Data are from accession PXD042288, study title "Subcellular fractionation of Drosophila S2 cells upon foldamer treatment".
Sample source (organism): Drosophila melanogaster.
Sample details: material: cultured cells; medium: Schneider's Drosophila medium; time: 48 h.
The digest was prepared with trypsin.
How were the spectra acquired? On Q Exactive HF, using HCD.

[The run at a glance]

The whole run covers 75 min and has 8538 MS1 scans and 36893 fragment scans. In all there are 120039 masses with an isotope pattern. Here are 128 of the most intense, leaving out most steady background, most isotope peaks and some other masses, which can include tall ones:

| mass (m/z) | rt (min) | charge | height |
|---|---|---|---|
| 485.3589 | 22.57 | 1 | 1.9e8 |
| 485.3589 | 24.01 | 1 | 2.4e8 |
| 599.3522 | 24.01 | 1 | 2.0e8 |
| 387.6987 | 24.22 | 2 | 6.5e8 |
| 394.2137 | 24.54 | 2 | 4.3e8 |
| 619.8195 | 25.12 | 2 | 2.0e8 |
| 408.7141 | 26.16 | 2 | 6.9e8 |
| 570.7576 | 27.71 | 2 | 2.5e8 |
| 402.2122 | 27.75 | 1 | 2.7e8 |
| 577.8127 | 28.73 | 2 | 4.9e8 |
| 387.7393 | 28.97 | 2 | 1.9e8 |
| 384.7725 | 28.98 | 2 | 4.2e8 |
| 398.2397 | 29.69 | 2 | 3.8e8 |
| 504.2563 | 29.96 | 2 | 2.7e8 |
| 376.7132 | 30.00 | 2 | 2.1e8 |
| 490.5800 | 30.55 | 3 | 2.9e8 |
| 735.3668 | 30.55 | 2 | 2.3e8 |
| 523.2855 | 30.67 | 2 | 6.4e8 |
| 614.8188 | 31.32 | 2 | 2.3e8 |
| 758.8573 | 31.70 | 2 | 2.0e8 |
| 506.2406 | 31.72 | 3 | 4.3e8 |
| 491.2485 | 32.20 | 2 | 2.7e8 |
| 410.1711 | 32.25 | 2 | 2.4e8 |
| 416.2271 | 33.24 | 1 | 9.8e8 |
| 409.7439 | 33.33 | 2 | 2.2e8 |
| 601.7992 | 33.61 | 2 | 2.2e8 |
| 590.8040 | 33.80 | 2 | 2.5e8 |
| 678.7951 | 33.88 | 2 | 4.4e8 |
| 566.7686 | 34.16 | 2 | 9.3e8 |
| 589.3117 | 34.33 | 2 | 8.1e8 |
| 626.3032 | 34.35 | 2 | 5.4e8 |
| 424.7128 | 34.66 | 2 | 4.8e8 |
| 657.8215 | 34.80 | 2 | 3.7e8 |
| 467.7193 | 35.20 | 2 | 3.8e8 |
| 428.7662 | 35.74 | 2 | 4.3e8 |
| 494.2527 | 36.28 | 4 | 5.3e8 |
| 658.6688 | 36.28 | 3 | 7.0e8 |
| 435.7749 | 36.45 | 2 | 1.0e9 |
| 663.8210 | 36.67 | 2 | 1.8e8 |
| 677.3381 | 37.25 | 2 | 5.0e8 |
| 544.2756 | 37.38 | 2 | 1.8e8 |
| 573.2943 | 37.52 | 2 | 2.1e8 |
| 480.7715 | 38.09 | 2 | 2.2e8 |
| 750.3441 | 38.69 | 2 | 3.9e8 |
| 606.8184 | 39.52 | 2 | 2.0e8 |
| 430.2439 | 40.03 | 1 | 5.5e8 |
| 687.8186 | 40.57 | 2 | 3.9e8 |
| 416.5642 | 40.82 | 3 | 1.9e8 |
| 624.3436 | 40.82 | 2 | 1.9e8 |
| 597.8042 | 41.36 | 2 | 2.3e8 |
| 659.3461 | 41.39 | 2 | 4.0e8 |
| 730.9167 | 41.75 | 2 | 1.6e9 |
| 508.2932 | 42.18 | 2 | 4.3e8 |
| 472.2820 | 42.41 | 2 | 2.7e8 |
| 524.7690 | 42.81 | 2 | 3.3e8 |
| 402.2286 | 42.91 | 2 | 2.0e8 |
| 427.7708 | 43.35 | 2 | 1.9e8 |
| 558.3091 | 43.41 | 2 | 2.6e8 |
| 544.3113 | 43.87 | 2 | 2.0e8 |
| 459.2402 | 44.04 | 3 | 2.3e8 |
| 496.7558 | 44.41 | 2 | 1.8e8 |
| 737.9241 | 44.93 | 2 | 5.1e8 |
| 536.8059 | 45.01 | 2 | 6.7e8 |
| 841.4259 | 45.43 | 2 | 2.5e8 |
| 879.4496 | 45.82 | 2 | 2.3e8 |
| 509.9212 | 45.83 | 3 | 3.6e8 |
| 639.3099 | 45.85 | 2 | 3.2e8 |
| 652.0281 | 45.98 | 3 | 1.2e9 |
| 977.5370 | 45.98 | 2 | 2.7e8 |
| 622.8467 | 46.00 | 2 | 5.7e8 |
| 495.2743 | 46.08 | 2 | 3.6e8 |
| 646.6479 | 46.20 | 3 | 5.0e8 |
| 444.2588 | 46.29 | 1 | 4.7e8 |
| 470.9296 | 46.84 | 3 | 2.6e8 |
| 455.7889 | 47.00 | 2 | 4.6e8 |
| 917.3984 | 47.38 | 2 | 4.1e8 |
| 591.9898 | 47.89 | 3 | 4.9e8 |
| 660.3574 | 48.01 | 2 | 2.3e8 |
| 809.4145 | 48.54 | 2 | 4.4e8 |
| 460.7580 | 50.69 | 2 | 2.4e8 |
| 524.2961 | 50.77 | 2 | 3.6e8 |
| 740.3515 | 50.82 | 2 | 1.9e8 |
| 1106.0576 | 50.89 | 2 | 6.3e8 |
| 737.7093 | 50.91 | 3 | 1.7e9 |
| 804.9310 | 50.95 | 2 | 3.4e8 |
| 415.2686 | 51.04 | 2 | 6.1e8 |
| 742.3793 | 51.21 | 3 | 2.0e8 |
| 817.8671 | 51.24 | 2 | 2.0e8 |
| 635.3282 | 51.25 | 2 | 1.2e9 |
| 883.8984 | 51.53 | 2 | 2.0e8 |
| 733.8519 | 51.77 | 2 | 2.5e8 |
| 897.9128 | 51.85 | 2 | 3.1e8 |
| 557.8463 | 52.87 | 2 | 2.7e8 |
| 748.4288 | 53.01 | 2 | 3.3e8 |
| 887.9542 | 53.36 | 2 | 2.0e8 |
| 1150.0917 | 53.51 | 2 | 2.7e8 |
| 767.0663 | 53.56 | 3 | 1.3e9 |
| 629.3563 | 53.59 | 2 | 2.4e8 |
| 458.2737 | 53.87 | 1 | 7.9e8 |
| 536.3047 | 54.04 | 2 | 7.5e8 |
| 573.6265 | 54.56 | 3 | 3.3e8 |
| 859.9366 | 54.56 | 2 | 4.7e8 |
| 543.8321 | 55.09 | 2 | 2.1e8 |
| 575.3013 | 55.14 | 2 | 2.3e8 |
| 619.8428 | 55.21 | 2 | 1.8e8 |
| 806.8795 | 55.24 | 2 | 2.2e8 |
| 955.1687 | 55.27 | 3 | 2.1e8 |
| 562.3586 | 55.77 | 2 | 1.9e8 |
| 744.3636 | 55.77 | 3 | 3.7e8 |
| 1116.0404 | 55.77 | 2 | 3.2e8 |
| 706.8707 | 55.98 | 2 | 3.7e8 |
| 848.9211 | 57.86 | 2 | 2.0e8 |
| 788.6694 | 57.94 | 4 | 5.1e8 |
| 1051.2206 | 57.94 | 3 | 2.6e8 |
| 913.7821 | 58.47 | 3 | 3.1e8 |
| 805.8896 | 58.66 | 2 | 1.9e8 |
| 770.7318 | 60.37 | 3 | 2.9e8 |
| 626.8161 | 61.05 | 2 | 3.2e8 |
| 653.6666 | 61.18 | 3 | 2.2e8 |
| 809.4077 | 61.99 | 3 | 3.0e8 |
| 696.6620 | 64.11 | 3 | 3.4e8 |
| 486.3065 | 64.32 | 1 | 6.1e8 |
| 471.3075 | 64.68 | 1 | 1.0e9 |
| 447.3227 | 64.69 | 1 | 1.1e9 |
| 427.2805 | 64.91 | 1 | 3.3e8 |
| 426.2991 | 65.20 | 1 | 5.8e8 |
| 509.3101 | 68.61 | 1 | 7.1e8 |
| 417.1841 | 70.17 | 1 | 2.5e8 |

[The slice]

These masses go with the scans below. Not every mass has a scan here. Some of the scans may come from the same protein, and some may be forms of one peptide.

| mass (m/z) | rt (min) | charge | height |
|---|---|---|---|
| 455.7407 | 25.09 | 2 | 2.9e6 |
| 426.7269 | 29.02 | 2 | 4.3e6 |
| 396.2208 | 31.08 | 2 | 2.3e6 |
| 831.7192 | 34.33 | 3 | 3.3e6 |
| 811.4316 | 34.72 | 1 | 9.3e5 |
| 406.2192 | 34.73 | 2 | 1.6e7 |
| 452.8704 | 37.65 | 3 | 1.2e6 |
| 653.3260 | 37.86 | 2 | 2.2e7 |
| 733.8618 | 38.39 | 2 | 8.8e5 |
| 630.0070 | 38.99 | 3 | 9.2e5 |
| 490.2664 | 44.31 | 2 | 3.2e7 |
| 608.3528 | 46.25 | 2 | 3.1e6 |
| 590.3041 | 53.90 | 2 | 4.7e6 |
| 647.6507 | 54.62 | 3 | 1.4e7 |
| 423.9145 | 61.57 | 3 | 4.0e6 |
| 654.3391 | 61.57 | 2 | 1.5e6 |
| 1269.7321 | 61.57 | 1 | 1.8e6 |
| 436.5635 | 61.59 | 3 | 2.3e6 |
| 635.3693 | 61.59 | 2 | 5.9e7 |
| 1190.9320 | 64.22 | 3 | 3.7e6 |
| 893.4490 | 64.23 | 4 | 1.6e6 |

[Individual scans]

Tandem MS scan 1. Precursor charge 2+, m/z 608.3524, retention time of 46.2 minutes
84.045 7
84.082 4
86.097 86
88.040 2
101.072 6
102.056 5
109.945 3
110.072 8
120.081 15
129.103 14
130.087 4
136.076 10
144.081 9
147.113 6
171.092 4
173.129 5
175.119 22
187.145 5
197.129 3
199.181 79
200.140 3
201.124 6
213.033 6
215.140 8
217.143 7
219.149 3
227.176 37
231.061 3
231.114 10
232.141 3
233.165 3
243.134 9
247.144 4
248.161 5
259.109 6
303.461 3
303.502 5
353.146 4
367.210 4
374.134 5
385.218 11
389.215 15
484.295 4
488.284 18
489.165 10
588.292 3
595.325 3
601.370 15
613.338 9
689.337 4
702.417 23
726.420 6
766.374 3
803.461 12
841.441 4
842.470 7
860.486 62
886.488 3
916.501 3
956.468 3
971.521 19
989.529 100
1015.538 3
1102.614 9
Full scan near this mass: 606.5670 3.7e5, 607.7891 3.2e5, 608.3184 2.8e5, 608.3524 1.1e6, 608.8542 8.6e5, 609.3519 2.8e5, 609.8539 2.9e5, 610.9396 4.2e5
Ion assignments: y1 +R = 175.119 | y3 +VD = 389.215 | y4 +V = 488.284 | y5 +L = 601.370 | y6 +T = 702.417 | y7 +T = 803.461 | y8 +G = 860.486 | y9 +E = 989.529 | y10 +L = 1102.614 | b2 +LL = 227.176 | y8-H2O = 842.470 | y9-H2O = 971.521 | a2 = 199.181 | int. TL-CO = 187.145 | int. TL-H2O = 197.129 | int. TL = 215.140 | int. LE = 243.134 | immonium E-H2O = 84.045 | immonium L/I = 86.097 | immonium D = 88.040 | immonium E = 102.056
Assignment: LLEGTTLVVDR
Certainty: 99%
Alternatives: n/a
Protein: Thymidylate kinase (TMPK, A1ZB29)

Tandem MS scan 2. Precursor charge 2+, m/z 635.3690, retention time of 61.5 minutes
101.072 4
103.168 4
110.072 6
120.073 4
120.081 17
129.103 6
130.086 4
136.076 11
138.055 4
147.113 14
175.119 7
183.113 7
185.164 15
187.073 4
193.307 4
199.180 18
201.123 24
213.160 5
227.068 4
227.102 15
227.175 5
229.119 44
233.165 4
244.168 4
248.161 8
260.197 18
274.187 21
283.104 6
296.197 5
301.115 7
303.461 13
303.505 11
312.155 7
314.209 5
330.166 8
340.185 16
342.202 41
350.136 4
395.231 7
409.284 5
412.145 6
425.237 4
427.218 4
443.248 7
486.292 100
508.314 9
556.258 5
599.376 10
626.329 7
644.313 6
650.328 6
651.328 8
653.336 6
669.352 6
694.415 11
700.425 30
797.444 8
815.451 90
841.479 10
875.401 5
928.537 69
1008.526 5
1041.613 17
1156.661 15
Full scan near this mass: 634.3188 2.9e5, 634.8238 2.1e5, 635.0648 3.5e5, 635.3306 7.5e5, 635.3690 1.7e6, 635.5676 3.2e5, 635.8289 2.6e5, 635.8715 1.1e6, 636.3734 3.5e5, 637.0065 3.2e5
Ion assignments: y1 +K = 147.113 | y2 +I = 260.197 | y4 +PE = 486.292 | y5 +L = 599.376 | y6 +T = 700.425 | y7 +D = 815.451 | y8 +L = 928.537 | y9 +I = 1041.613 | b2 +LD = 229.119 | b3 +I = 342.202 | y1-H2O = 129.103 | y1-NH3 = 130.086 | y7-H2O = 797.444 | a2 = 201.123 | a3 = 314.209 | int. IL-CO = 199.180 | int. PE = 227.102 | int. IL = 227.175 | int. LDT-H2O = 312.155 | int. LDT = 330.166 | int. LPE = 340.185 | int. DTLP = 427.218 | int. ILDT = 443.248
Assignment: LDILDTLPEIK
Certainty: 99%
Alternatives: n/a
Protein: Adenylosuccinate synthetase (Adss, Q9Y0Y2)

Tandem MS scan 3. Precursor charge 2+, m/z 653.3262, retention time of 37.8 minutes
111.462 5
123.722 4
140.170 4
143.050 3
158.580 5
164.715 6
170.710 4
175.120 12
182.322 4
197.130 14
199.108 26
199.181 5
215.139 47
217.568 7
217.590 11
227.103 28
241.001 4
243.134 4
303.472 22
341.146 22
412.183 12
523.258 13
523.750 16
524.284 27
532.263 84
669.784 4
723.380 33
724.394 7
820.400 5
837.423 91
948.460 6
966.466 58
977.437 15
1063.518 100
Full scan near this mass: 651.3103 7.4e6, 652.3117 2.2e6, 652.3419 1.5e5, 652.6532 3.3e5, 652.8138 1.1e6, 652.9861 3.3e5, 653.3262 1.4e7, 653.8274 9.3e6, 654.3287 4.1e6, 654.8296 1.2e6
Ion assignments: y1 +R = 175.120 | y4 +SYV = 524.284 | y6 +AQ = 723.380 | y7 +N = 837.423 | y8 +E = 966.466 | y9 +P = 1063.518 | y9++ = 532.263 | b2 +EL = 243.134 | y7-NH3 = 820.400 | y8-H2O = 948.460 | y9-H2O++ = 523.258 | y9-NH3++ = 523.750 | a2 = 215.139 | int. PE-CO = 199.108 | int. PE = 227.103 | int. PEN = 341.146 | int. PENA = 412.183
Assignment: ELPENAQSYVR
Certainty: 99%
Alternatives: n/a
Protein: Adenylosuccinate synthetase (Adss, Q9Y0Y2)

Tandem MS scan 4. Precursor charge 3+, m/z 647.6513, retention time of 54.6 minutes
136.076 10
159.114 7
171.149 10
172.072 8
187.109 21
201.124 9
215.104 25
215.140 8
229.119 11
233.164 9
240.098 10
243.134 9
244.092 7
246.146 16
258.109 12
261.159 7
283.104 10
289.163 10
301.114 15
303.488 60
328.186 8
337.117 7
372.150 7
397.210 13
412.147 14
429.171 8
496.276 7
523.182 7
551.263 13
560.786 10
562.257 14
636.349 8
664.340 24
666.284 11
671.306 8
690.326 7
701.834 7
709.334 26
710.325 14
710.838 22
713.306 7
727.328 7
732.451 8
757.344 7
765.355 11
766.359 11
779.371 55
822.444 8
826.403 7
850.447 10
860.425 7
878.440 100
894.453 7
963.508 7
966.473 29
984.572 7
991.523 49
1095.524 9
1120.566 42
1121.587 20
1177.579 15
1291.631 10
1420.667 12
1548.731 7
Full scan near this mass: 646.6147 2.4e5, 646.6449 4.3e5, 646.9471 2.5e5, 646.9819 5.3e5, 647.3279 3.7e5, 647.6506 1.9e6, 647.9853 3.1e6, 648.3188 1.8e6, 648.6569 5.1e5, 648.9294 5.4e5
Ion assignments: no ion series assigned
Assignment: unknown

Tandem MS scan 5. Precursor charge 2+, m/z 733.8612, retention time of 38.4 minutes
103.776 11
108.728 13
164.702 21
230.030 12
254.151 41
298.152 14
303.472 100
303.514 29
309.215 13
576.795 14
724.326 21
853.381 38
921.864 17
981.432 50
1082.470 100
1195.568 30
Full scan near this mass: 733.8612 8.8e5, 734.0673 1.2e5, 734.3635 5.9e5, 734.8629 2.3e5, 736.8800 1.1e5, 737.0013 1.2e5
Ion assignments: y5 = 724.326 | y6 +E = 853.381 | y7 +Q = 981.432 | y8 +T = 1082.470 | y9 +L = 1195.568 | b3-H2O = 254.151
Assignment: ASLLTQEQYEER
Certainty: 90%
Alternatives: n/a
Protein: Protein Abitram (abitram, Q9VFR1)

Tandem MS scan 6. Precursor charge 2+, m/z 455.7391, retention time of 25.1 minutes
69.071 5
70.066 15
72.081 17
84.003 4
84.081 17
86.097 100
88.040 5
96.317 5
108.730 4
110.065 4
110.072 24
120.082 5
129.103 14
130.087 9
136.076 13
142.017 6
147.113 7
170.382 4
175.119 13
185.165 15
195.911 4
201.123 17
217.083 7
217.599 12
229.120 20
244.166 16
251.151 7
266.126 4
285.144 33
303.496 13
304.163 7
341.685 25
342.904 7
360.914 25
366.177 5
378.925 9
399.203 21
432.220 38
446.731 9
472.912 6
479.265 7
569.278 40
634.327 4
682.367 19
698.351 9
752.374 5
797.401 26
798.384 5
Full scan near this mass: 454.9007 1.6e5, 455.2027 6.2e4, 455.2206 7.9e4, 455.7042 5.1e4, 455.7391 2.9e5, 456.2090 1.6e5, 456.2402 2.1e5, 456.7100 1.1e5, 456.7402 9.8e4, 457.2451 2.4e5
Ion assignments: y1 +R = 175.119 | y2 +E = 304.163 | y3 +Q = 432.220 | y4 +H = 569.278 | y4++ = 285.144 | y5 +L = 682.367 | y5++ = 341.685 | y6 +D = 797.401 | y6++ = 399.203 | b2 +ID = 229.120 | b4 +LH = 479.265 | a2 = 201.123 | p-H2O++ = 446.731 | int. LH = 251.151 | int. HQ = 266.126 | int. DLH = 366.177 | immonium L/I = 86.097 | immonium D = 88.040 | immonium H = 110.072
Assignment: IDLHQER
Certainty: 99%
Alternatives: n/a
Protein: GTP-binding protein Rheb homolog (Rheb, Q9VND8)

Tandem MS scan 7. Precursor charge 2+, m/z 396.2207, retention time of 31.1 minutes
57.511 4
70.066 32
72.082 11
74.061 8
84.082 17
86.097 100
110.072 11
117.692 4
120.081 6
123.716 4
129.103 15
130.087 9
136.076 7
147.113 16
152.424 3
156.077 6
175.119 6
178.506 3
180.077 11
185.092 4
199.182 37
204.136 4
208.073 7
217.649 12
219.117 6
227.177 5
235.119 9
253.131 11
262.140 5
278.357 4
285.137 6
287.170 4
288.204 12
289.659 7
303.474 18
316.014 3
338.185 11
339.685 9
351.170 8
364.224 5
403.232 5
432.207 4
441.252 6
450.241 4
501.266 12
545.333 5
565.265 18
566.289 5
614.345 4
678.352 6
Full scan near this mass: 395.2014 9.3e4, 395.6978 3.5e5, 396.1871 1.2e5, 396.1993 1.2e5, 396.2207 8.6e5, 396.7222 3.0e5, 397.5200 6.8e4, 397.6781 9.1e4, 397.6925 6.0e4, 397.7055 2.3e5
Ion assignments: y1 +K = 147.113 | y2 +G = 204.136 | y3 +M[+15.9949] = 351.170 | y4 +V = 450.241 | y5 +D = 565.265 | y6 +L = 678.352 | b2 +LL = 227.177 | y1-H2O = 129.103 | y1-NH3 = 130.087 | y5-CH4SO = 501.266 | a2 = 199.182 | p-CH4SO++ = 364.224 | immonium V = 72.082 | immonium K-NH3 = 84.082 | immonium L/I = 86.097
Assignment: LLDVM[+15.9949]GK
Certainty: 70%
Alternatives: LIDVM[+15.9949]GK [30%]
The I/L forms fit the peaks equally well.
Protein: GTP-binding protein Rheb homolog (Rheb, Q9VND8)

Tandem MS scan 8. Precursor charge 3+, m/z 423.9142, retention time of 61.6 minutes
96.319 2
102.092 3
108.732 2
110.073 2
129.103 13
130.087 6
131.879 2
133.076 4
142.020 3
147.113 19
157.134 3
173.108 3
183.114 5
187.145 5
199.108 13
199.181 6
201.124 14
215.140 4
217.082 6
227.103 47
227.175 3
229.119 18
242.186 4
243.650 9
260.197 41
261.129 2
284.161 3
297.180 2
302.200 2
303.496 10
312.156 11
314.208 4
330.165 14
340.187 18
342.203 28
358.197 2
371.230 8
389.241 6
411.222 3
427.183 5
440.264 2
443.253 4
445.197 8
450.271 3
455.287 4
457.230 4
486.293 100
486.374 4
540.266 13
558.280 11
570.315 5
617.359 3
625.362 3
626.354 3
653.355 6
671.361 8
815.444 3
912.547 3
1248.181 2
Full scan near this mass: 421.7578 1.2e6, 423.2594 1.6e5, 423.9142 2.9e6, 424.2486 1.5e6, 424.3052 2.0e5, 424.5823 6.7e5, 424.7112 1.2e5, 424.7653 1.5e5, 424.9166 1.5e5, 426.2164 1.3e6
Same neutral mass as scan 2, at another charge and at about the same time. Shared peaks include scan 2's b2, b3, y1, y2, y4 and y7.
Ion assignments: y1 +K = 147.113 | y2 +I = 260.197 | y3 +E = 389.241 | y4 +P = 486.293 | y4++ = 243.650 | y7 +DTL = 815.444 | b2 +LD = 229.119 | b3 +I = 342.203 | b4 +L = 455.287 | b5 +D = 570.315 | b6 +T = 671.361 | y1-H2O = 129.103 | y1-NH3 = 130.087 | y2-H2O = 242.186 | y3-H2O = 371.230 | b6-H2O = 653.355 | a2 = 201.124 | a3 = 314.208 | int. TL-CO = 187.145 | int. PE-CO = 199.108 | int. IL-CO = 199.181 | int. TL = 215.140 | int. DT = 217.082 | int. PE = 227.103 | int. IL = 227.175 | int. LDT-H2O = 312.156 | int. LDT = 330.165 | int. LPE = 340.187 | int. ILDT = 443.253 | int. DILD = 457.230
Assignment: LDILDTLPEIK
Certainty: 99%
Alternatives: n/a
Protein: Adenylosuccinate synthetase (Adss, Q9Y0Y2)

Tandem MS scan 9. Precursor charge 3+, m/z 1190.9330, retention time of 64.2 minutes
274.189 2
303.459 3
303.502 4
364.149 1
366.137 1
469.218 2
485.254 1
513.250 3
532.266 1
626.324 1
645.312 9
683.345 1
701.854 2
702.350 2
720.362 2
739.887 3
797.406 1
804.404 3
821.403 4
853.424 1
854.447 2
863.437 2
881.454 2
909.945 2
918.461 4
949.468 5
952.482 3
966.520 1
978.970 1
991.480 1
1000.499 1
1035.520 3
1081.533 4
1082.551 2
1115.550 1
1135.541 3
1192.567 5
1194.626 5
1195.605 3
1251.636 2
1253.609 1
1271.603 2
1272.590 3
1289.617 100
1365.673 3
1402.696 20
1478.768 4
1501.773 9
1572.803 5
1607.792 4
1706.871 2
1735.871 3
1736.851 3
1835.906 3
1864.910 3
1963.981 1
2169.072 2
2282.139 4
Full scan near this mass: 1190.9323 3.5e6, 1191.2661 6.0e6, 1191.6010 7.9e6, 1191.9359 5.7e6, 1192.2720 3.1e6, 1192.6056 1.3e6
Ion assignments: y2 +VR = 274.189 | y4 +EE = 532.266 | y6 +ST = 720.362 | y7 +T = 821.403 | y8 +Q = 949.468 | y9 +W = 1135.541 | y10 +G = 1192.567 | y11 +P = 1289.617 | y11++ = 645.312 | y12 +L = 1402.696 | y12++ = 701.854 | y13 +V = 1501.773 | y14 +A = 1572.803 | y15 +Y = 1735.871 | y16 +E = 1864.910 | y17 +V = 1963.981 | b4 = 513.250 | b8 = 881.454 | b9 +A = 952.482 | b10 +E = 1081.533 | b11 +L = 1194.626 | b12 +G = 1251.636 | b12++ = 626.324 | b13 +N = 1365.673 | b13++ = 683.345 | b14 +I = 1478.768 | b14++ = 739.887 | b15 +E = 1607.792 | b15++ = 804.404 | b16 +V = 1706.871 | b17 +E = 1835.906 | b17++ = 918.461 | b19++ +YA = 1035.520 | b20 +V = 2169.072 | b21 +L = 2282.139 | y6-H2O = 702.350 | y11-H2O = 1271.603 | y11-NH3 = 1272.590 | b8-H2O = 863.437 | b17-NH3++ = 909.945 | b18-NH3++ = 991.480 | a4 = 485.254 | int. EYA = 364.149 | int. PGWQ = 469.218
Assignment: LDHFPGTIAELGNIEVEYAVLPGWQTSTEEVR
Certainty: 99%
Alternatives: n/a
Protein: Adenylosuccinate synthetase (Adss, Q9Y0Y2)

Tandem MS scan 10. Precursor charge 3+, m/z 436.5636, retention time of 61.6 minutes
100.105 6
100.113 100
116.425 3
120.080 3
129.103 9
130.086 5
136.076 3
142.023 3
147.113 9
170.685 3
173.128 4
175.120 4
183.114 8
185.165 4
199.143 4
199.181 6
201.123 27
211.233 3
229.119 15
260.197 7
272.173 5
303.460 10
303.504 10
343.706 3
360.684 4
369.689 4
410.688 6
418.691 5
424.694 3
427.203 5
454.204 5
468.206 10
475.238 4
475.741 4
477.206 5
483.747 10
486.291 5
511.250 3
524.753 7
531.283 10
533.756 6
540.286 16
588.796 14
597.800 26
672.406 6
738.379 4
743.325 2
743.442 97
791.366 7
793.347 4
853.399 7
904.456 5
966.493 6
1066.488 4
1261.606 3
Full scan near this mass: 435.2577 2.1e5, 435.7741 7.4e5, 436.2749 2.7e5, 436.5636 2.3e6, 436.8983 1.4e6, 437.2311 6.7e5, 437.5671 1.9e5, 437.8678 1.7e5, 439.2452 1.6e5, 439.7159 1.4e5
Relative to scan 2, the neutral mass is about 37.95 Da heavier. Shared peaks include scan 2's b2, y1 and y2. Moved by the same mass: that scan's y6 to 738.379, y7 to 853.399, y8 to 966.493.
Ion assignments: y1 +K = 147.113 | y2 +I = 260.197 | y6 = 738.379 | y6++ = 369.689 | y7 +D = 853.399 | y7++ = 427.203 | y8 +L = 966.493 | y8++ = 483.747 | y9++ +I = 540.286 | y10++ +D = 597.800 | b2 +LD = 229.119 | y1-H2O = 129.103 | y1-NH3 = 130.086 | y6-H2O++ = 360.684 | y7-NH3++ = 418.691 | y8-NH3++ = 475.238 | y9-H2O++ = 531.283 | y10-H2O++ = 588.796 | a2 = 201.123 | y8-NH3++ M+1 = 475.741
Assignment: LDILDTLPEIK, carrying a calcium ion in place of two protons (+37.947 Da) at an undetermined site
Certainty: 90%
Alternatives: n/a
Protein: Adenylosuccinate synthetase (Adss, Q9Y0Y2)

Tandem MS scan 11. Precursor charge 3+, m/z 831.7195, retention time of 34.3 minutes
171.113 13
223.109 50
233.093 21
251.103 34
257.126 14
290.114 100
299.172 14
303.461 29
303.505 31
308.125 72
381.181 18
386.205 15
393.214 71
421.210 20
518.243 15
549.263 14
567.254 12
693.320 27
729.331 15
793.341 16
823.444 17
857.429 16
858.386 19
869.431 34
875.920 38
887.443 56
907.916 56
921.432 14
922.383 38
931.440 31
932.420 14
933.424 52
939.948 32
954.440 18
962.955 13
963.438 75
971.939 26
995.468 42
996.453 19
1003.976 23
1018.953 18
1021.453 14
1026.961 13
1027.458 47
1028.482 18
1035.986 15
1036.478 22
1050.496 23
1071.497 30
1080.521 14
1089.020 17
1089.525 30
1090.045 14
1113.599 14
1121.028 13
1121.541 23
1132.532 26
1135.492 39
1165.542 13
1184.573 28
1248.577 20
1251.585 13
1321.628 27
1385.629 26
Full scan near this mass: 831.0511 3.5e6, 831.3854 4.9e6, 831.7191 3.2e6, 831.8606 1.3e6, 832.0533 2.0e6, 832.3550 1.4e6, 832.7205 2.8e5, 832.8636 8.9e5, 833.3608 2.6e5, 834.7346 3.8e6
Ion assignments: no ion series assigned
Assignment: unassigned

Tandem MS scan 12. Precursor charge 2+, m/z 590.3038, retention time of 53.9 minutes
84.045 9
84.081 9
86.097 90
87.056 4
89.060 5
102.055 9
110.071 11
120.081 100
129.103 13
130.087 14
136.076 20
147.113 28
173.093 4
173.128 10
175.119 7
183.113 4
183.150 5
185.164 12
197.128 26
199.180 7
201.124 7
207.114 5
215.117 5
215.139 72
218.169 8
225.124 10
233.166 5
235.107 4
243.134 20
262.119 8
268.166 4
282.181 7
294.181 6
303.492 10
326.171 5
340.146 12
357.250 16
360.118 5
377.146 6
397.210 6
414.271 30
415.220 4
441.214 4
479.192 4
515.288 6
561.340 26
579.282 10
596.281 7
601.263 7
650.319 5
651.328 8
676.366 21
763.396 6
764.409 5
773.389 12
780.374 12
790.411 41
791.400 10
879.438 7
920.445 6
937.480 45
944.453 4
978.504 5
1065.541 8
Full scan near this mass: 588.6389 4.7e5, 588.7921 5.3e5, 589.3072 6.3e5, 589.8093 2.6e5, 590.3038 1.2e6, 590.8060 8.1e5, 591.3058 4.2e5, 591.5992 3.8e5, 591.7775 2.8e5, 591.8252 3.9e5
Ion assignments: y1 +K = 147.113 | y3 +PI = 357.250 | y4 +G = 414.271 | y5 +F = 561.340 | y6 +D = 676.366 | y7 +N = 790.411 | y8 +F = 937.480 | b2 +EL = 243.134 | y1-H2O = 129.103 | y1-NH3 = 130.087 | y7-NH3 = 773.389 | y8-NH3 = 920.445 | b2-H2O = 225.124 | b5-H2O = 601.263 | a1 = 102.055 | a2 = 215.139 | int. FN = 262.119 | int. GPI = 268.166 | int. FND = 377.146 | immonium E-H2O = 84.045 | immonium K-NH3 = 84.081 | immonium L/I = 86.097 | immonium N = 87.056 | immonium F = 120.081
Assignment: ELFNDFGPIK
Certainty: 99%
Alternatives: n/a
Protein: LD24793p (Ref1, Q9V3E7)

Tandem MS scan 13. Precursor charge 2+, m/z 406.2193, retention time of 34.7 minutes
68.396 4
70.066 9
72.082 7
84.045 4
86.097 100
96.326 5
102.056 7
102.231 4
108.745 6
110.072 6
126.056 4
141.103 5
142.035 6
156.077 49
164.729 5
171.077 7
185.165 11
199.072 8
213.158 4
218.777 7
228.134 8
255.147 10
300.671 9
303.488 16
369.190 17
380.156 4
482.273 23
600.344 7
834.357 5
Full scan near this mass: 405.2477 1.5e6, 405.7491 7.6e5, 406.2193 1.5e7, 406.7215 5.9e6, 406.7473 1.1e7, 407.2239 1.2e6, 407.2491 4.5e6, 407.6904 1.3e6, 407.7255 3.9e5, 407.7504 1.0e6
Ion assignments: y1 +H = 156.077 | y2 +V = 255.147 | y3 +N = 369.190 | y4 +I = 482.273 | b2-H2O = 199.072 | a1 = 102.056 | int. IN = 228.134 | immonium V = 72.082 | immonium E-H2O = 84.045 | immonium L/I = 86.097 | immonium H = 110.072
Assignment: ESIINVH
Certainty: 99%
Alternatives: n/a
Protein: Adenylosuccinate synthetase (Adss, Q9Y0Y2)

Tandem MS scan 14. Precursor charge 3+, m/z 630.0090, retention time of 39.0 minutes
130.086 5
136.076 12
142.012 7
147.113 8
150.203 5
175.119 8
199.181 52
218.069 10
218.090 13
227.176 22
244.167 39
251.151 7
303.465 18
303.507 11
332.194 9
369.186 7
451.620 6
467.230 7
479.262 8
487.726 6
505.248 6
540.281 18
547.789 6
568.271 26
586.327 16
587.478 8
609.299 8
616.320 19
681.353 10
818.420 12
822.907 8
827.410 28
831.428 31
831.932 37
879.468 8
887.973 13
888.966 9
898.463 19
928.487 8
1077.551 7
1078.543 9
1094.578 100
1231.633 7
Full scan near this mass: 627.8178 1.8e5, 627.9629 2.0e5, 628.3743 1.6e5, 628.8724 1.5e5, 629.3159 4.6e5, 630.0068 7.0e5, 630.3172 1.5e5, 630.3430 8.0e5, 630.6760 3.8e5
Ion assignments: y1 +K = 147.113 | y3 +GQ = 332.194 | y4 +F = 479.262 | y5 +H = 616.320 | y7 +PN = 827.410 | y8 +A = 898.463 | y10 +PV = 1094.578 | y10++ = 547.789 | y11 +H = 1231.633 | y15++ = 831.428 | y16++ +L = 887.973 | b2 +IL = 227.176 | y1-NH3 = 130.086 | y10-NH3 = 1077.551 | y15-NH3++ = 822.907 | a2 = 199.181 | int. LH = 251.151 | y15++ M+1 = 831.932
Assignment: ILTSELHPVAPNHFGQK
Certainty: 99%
Alternatives: n/a
Protein: Uracil phosphoribosyltransferase homolog (kri, M9PHI7)

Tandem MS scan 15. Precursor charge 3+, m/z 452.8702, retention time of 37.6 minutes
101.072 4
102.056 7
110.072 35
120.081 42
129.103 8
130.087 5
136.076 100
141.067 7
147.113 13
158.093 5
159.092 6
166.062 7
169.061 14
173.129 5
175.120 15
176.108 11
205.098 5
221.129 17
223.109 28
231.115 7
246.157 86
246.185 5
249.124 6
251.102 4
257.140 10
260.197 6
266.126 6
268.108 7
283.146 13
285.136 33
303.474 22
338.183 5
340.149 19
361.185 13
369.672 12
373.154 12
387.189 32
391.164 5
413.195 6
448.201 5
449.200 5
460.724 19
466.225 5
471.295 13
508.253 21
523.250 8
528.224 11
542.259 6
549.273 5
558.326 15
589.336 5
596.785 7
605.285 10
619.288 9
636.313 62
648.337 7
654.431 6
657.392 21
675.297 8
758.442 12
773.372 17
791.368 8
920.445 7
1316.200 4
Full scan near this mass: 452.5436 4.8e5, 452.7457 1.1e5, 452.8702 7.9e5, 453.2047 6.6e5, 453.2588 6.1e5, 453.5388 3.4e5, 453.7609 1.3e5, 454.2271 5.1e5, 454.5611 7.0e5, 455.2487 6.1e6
Ion assignments: y1 +R = 175.120 | y2 +A = 246.157 | y3 +D = 361.185 | y4 +F = 508.253 | y5 +Q = 636.313 | y6 +H = 773.372 | y6++ = 387.189 | y7 +F = 920.445 | y7++ = 460.724 | y8++ +Y = 542.259 | y1-NH3 = 158.093 | y5-NH3 = 619.288 | b2-H2O = 169.061 | a1 = 102.056 | int. SY-CO = 223.109 | int. SY = 251.102 | int. FH-CO = 257.140 | int. HQ = 266.126 | int. FH = 285.136 | int. QFD = 391.164 | int. FHQ = 413.195 | int. YFH = 448.201 | int. HQFD = 528.224 | immonium Q = 101.072 | immonium H = 110.072 | immonium F = 120.081 | immonium Y = 136.076
Assignment: EGSYFHQFDAR
Certainty: 99%
Alternatives: n/a
Protein: Thymidylate kinase (TMPK, A1ZB29)

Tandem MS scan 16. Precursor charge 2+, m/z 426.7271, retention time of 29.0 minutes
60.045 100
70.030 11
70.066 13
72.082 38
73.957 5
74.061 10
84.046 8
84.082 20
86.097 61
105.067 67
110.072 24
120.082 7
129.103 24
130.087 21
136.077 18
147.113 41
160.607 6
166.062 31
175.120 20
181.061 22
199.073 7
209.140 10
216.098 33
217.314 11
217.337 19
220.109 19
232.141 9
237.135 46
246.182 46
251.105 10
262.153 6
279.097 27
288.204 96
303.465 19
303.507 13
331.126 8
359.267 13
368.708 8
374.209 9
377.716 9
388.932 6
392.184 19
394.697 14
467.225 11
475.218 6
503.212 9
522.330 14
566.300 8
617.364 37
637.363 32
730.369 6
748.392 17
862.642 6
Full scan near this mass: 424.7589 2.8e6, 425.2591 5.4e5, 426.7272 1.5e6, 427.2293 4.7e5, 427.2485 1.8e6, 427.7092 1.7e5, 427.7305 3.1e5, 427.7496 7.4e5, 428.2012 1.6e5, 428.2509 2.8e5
Ion assignments: y1 +K = 147.113 | y2 +V = 246.182 | y3 +I = 359.267 | y4 +Y = 522.330 | y5 +D = 637.363 | b2 +SQ = 216.098 | b3 +D = 331.126 | y1-H2O = 129.103 | y1-NH3 = 130.087 | y6-NH3 = 748.392 | y6-H2O++ = 374.209 | b2-NH3 = 199.073 | a1 = 60.045 | int. DYI = 392.184 | immonium V = 72.082 | immonium Q-NH3 = 84.046 | immonium K-NH3 = 84.082 | immonium L/I = 86.097 | immonium Y = 136.077
Assignment: SQDYIVK
Certainty: 99%
Alternatives: n/a
Protein: GTP-binding protein Rheb homolog (Rheb, Q9VND8)

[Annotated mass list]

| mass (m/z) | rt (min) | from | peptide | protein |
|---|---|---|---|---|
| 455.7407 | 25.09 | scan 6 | IDLHQER | Rheb |
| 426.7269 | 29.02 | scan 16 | SQDYIVK | Rheb |
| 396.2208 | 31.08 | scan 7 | LLDVM[+15.9949]GK (I or L uncertain) | Rheb |
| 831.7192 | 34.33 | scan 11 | not assigned | - |
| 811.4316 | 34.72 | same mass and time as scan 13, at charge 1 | ESIINVH | Adss |
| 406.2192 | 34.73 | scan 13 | ESIINVH | Adss |
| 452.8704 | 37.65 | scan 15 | EGSYFHQFDAR | TMPK |
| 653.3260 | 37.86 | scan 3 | ELPENAQSYVR | Adss |
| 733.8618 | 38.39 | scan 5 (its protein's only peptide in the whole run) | ASLLTQEQYEER | abitram (rests on one peptide) |
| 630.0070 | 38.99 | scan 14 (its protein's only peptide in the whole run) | ILTSELHPVAPNHFGQK | kri (rests on one peptide) |
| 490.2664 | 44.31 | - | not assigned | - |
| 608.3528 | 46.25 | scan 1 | LLEGTTLVVDR | TMPK |
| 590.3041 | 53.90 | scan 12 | ELFNDFGPIK | Ref1 |
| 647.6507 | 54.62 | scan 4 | not assigned | - |
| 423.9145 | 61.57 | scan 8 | LDILDTLPEIK | Adss |
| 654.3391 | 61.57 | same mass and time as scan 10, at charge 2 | LDILDTLPEIK with a calcium ion in place of two protons (+37.947 Da) (unlocalised) | Adss |
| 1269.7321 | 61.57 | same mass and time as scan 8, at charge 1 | LDILDTLPEIK | Adss |
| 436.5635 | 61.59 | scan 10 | LDILDTLPEIK, carrying a calcium ion in place of two protons (+37.947 Da) at an undetermined site | Adss |
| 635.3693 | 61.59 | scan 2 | LDILDTLPEIK | Adss |
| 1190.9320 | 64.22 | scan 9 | LDHFPGTIAELGNIEVEYAVLPGWQTSTEEVR | Adss |
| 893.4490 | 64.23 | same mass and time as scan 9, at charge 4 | LDHFPGTIAELGNIEVEYAVLPGWQTSTEEVR | Adss |

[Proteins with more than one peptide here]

- Scans 1 and 15: 2 peptides of Thymidylate kinase (TMPK, A1ZB29). These scans cover residues 88-98 and 171-181 of its 211 residues.
- Scans 2, 3, 8, 9, 10 and 13: 4 peptides of Adenylosuccinate synthetase (Adss, Q9Y0Y2). These scans cover residues 353-363, 376-407, 411-421 and 441-447 of its 447 residues.
- Scans 6, 7 and 16: 3 peptides of GTP-binding protein Rheb homolog (Rheb, Q9VND8). These scans cover residues 50-56, 102-108 and 120-126 of its 182 residues.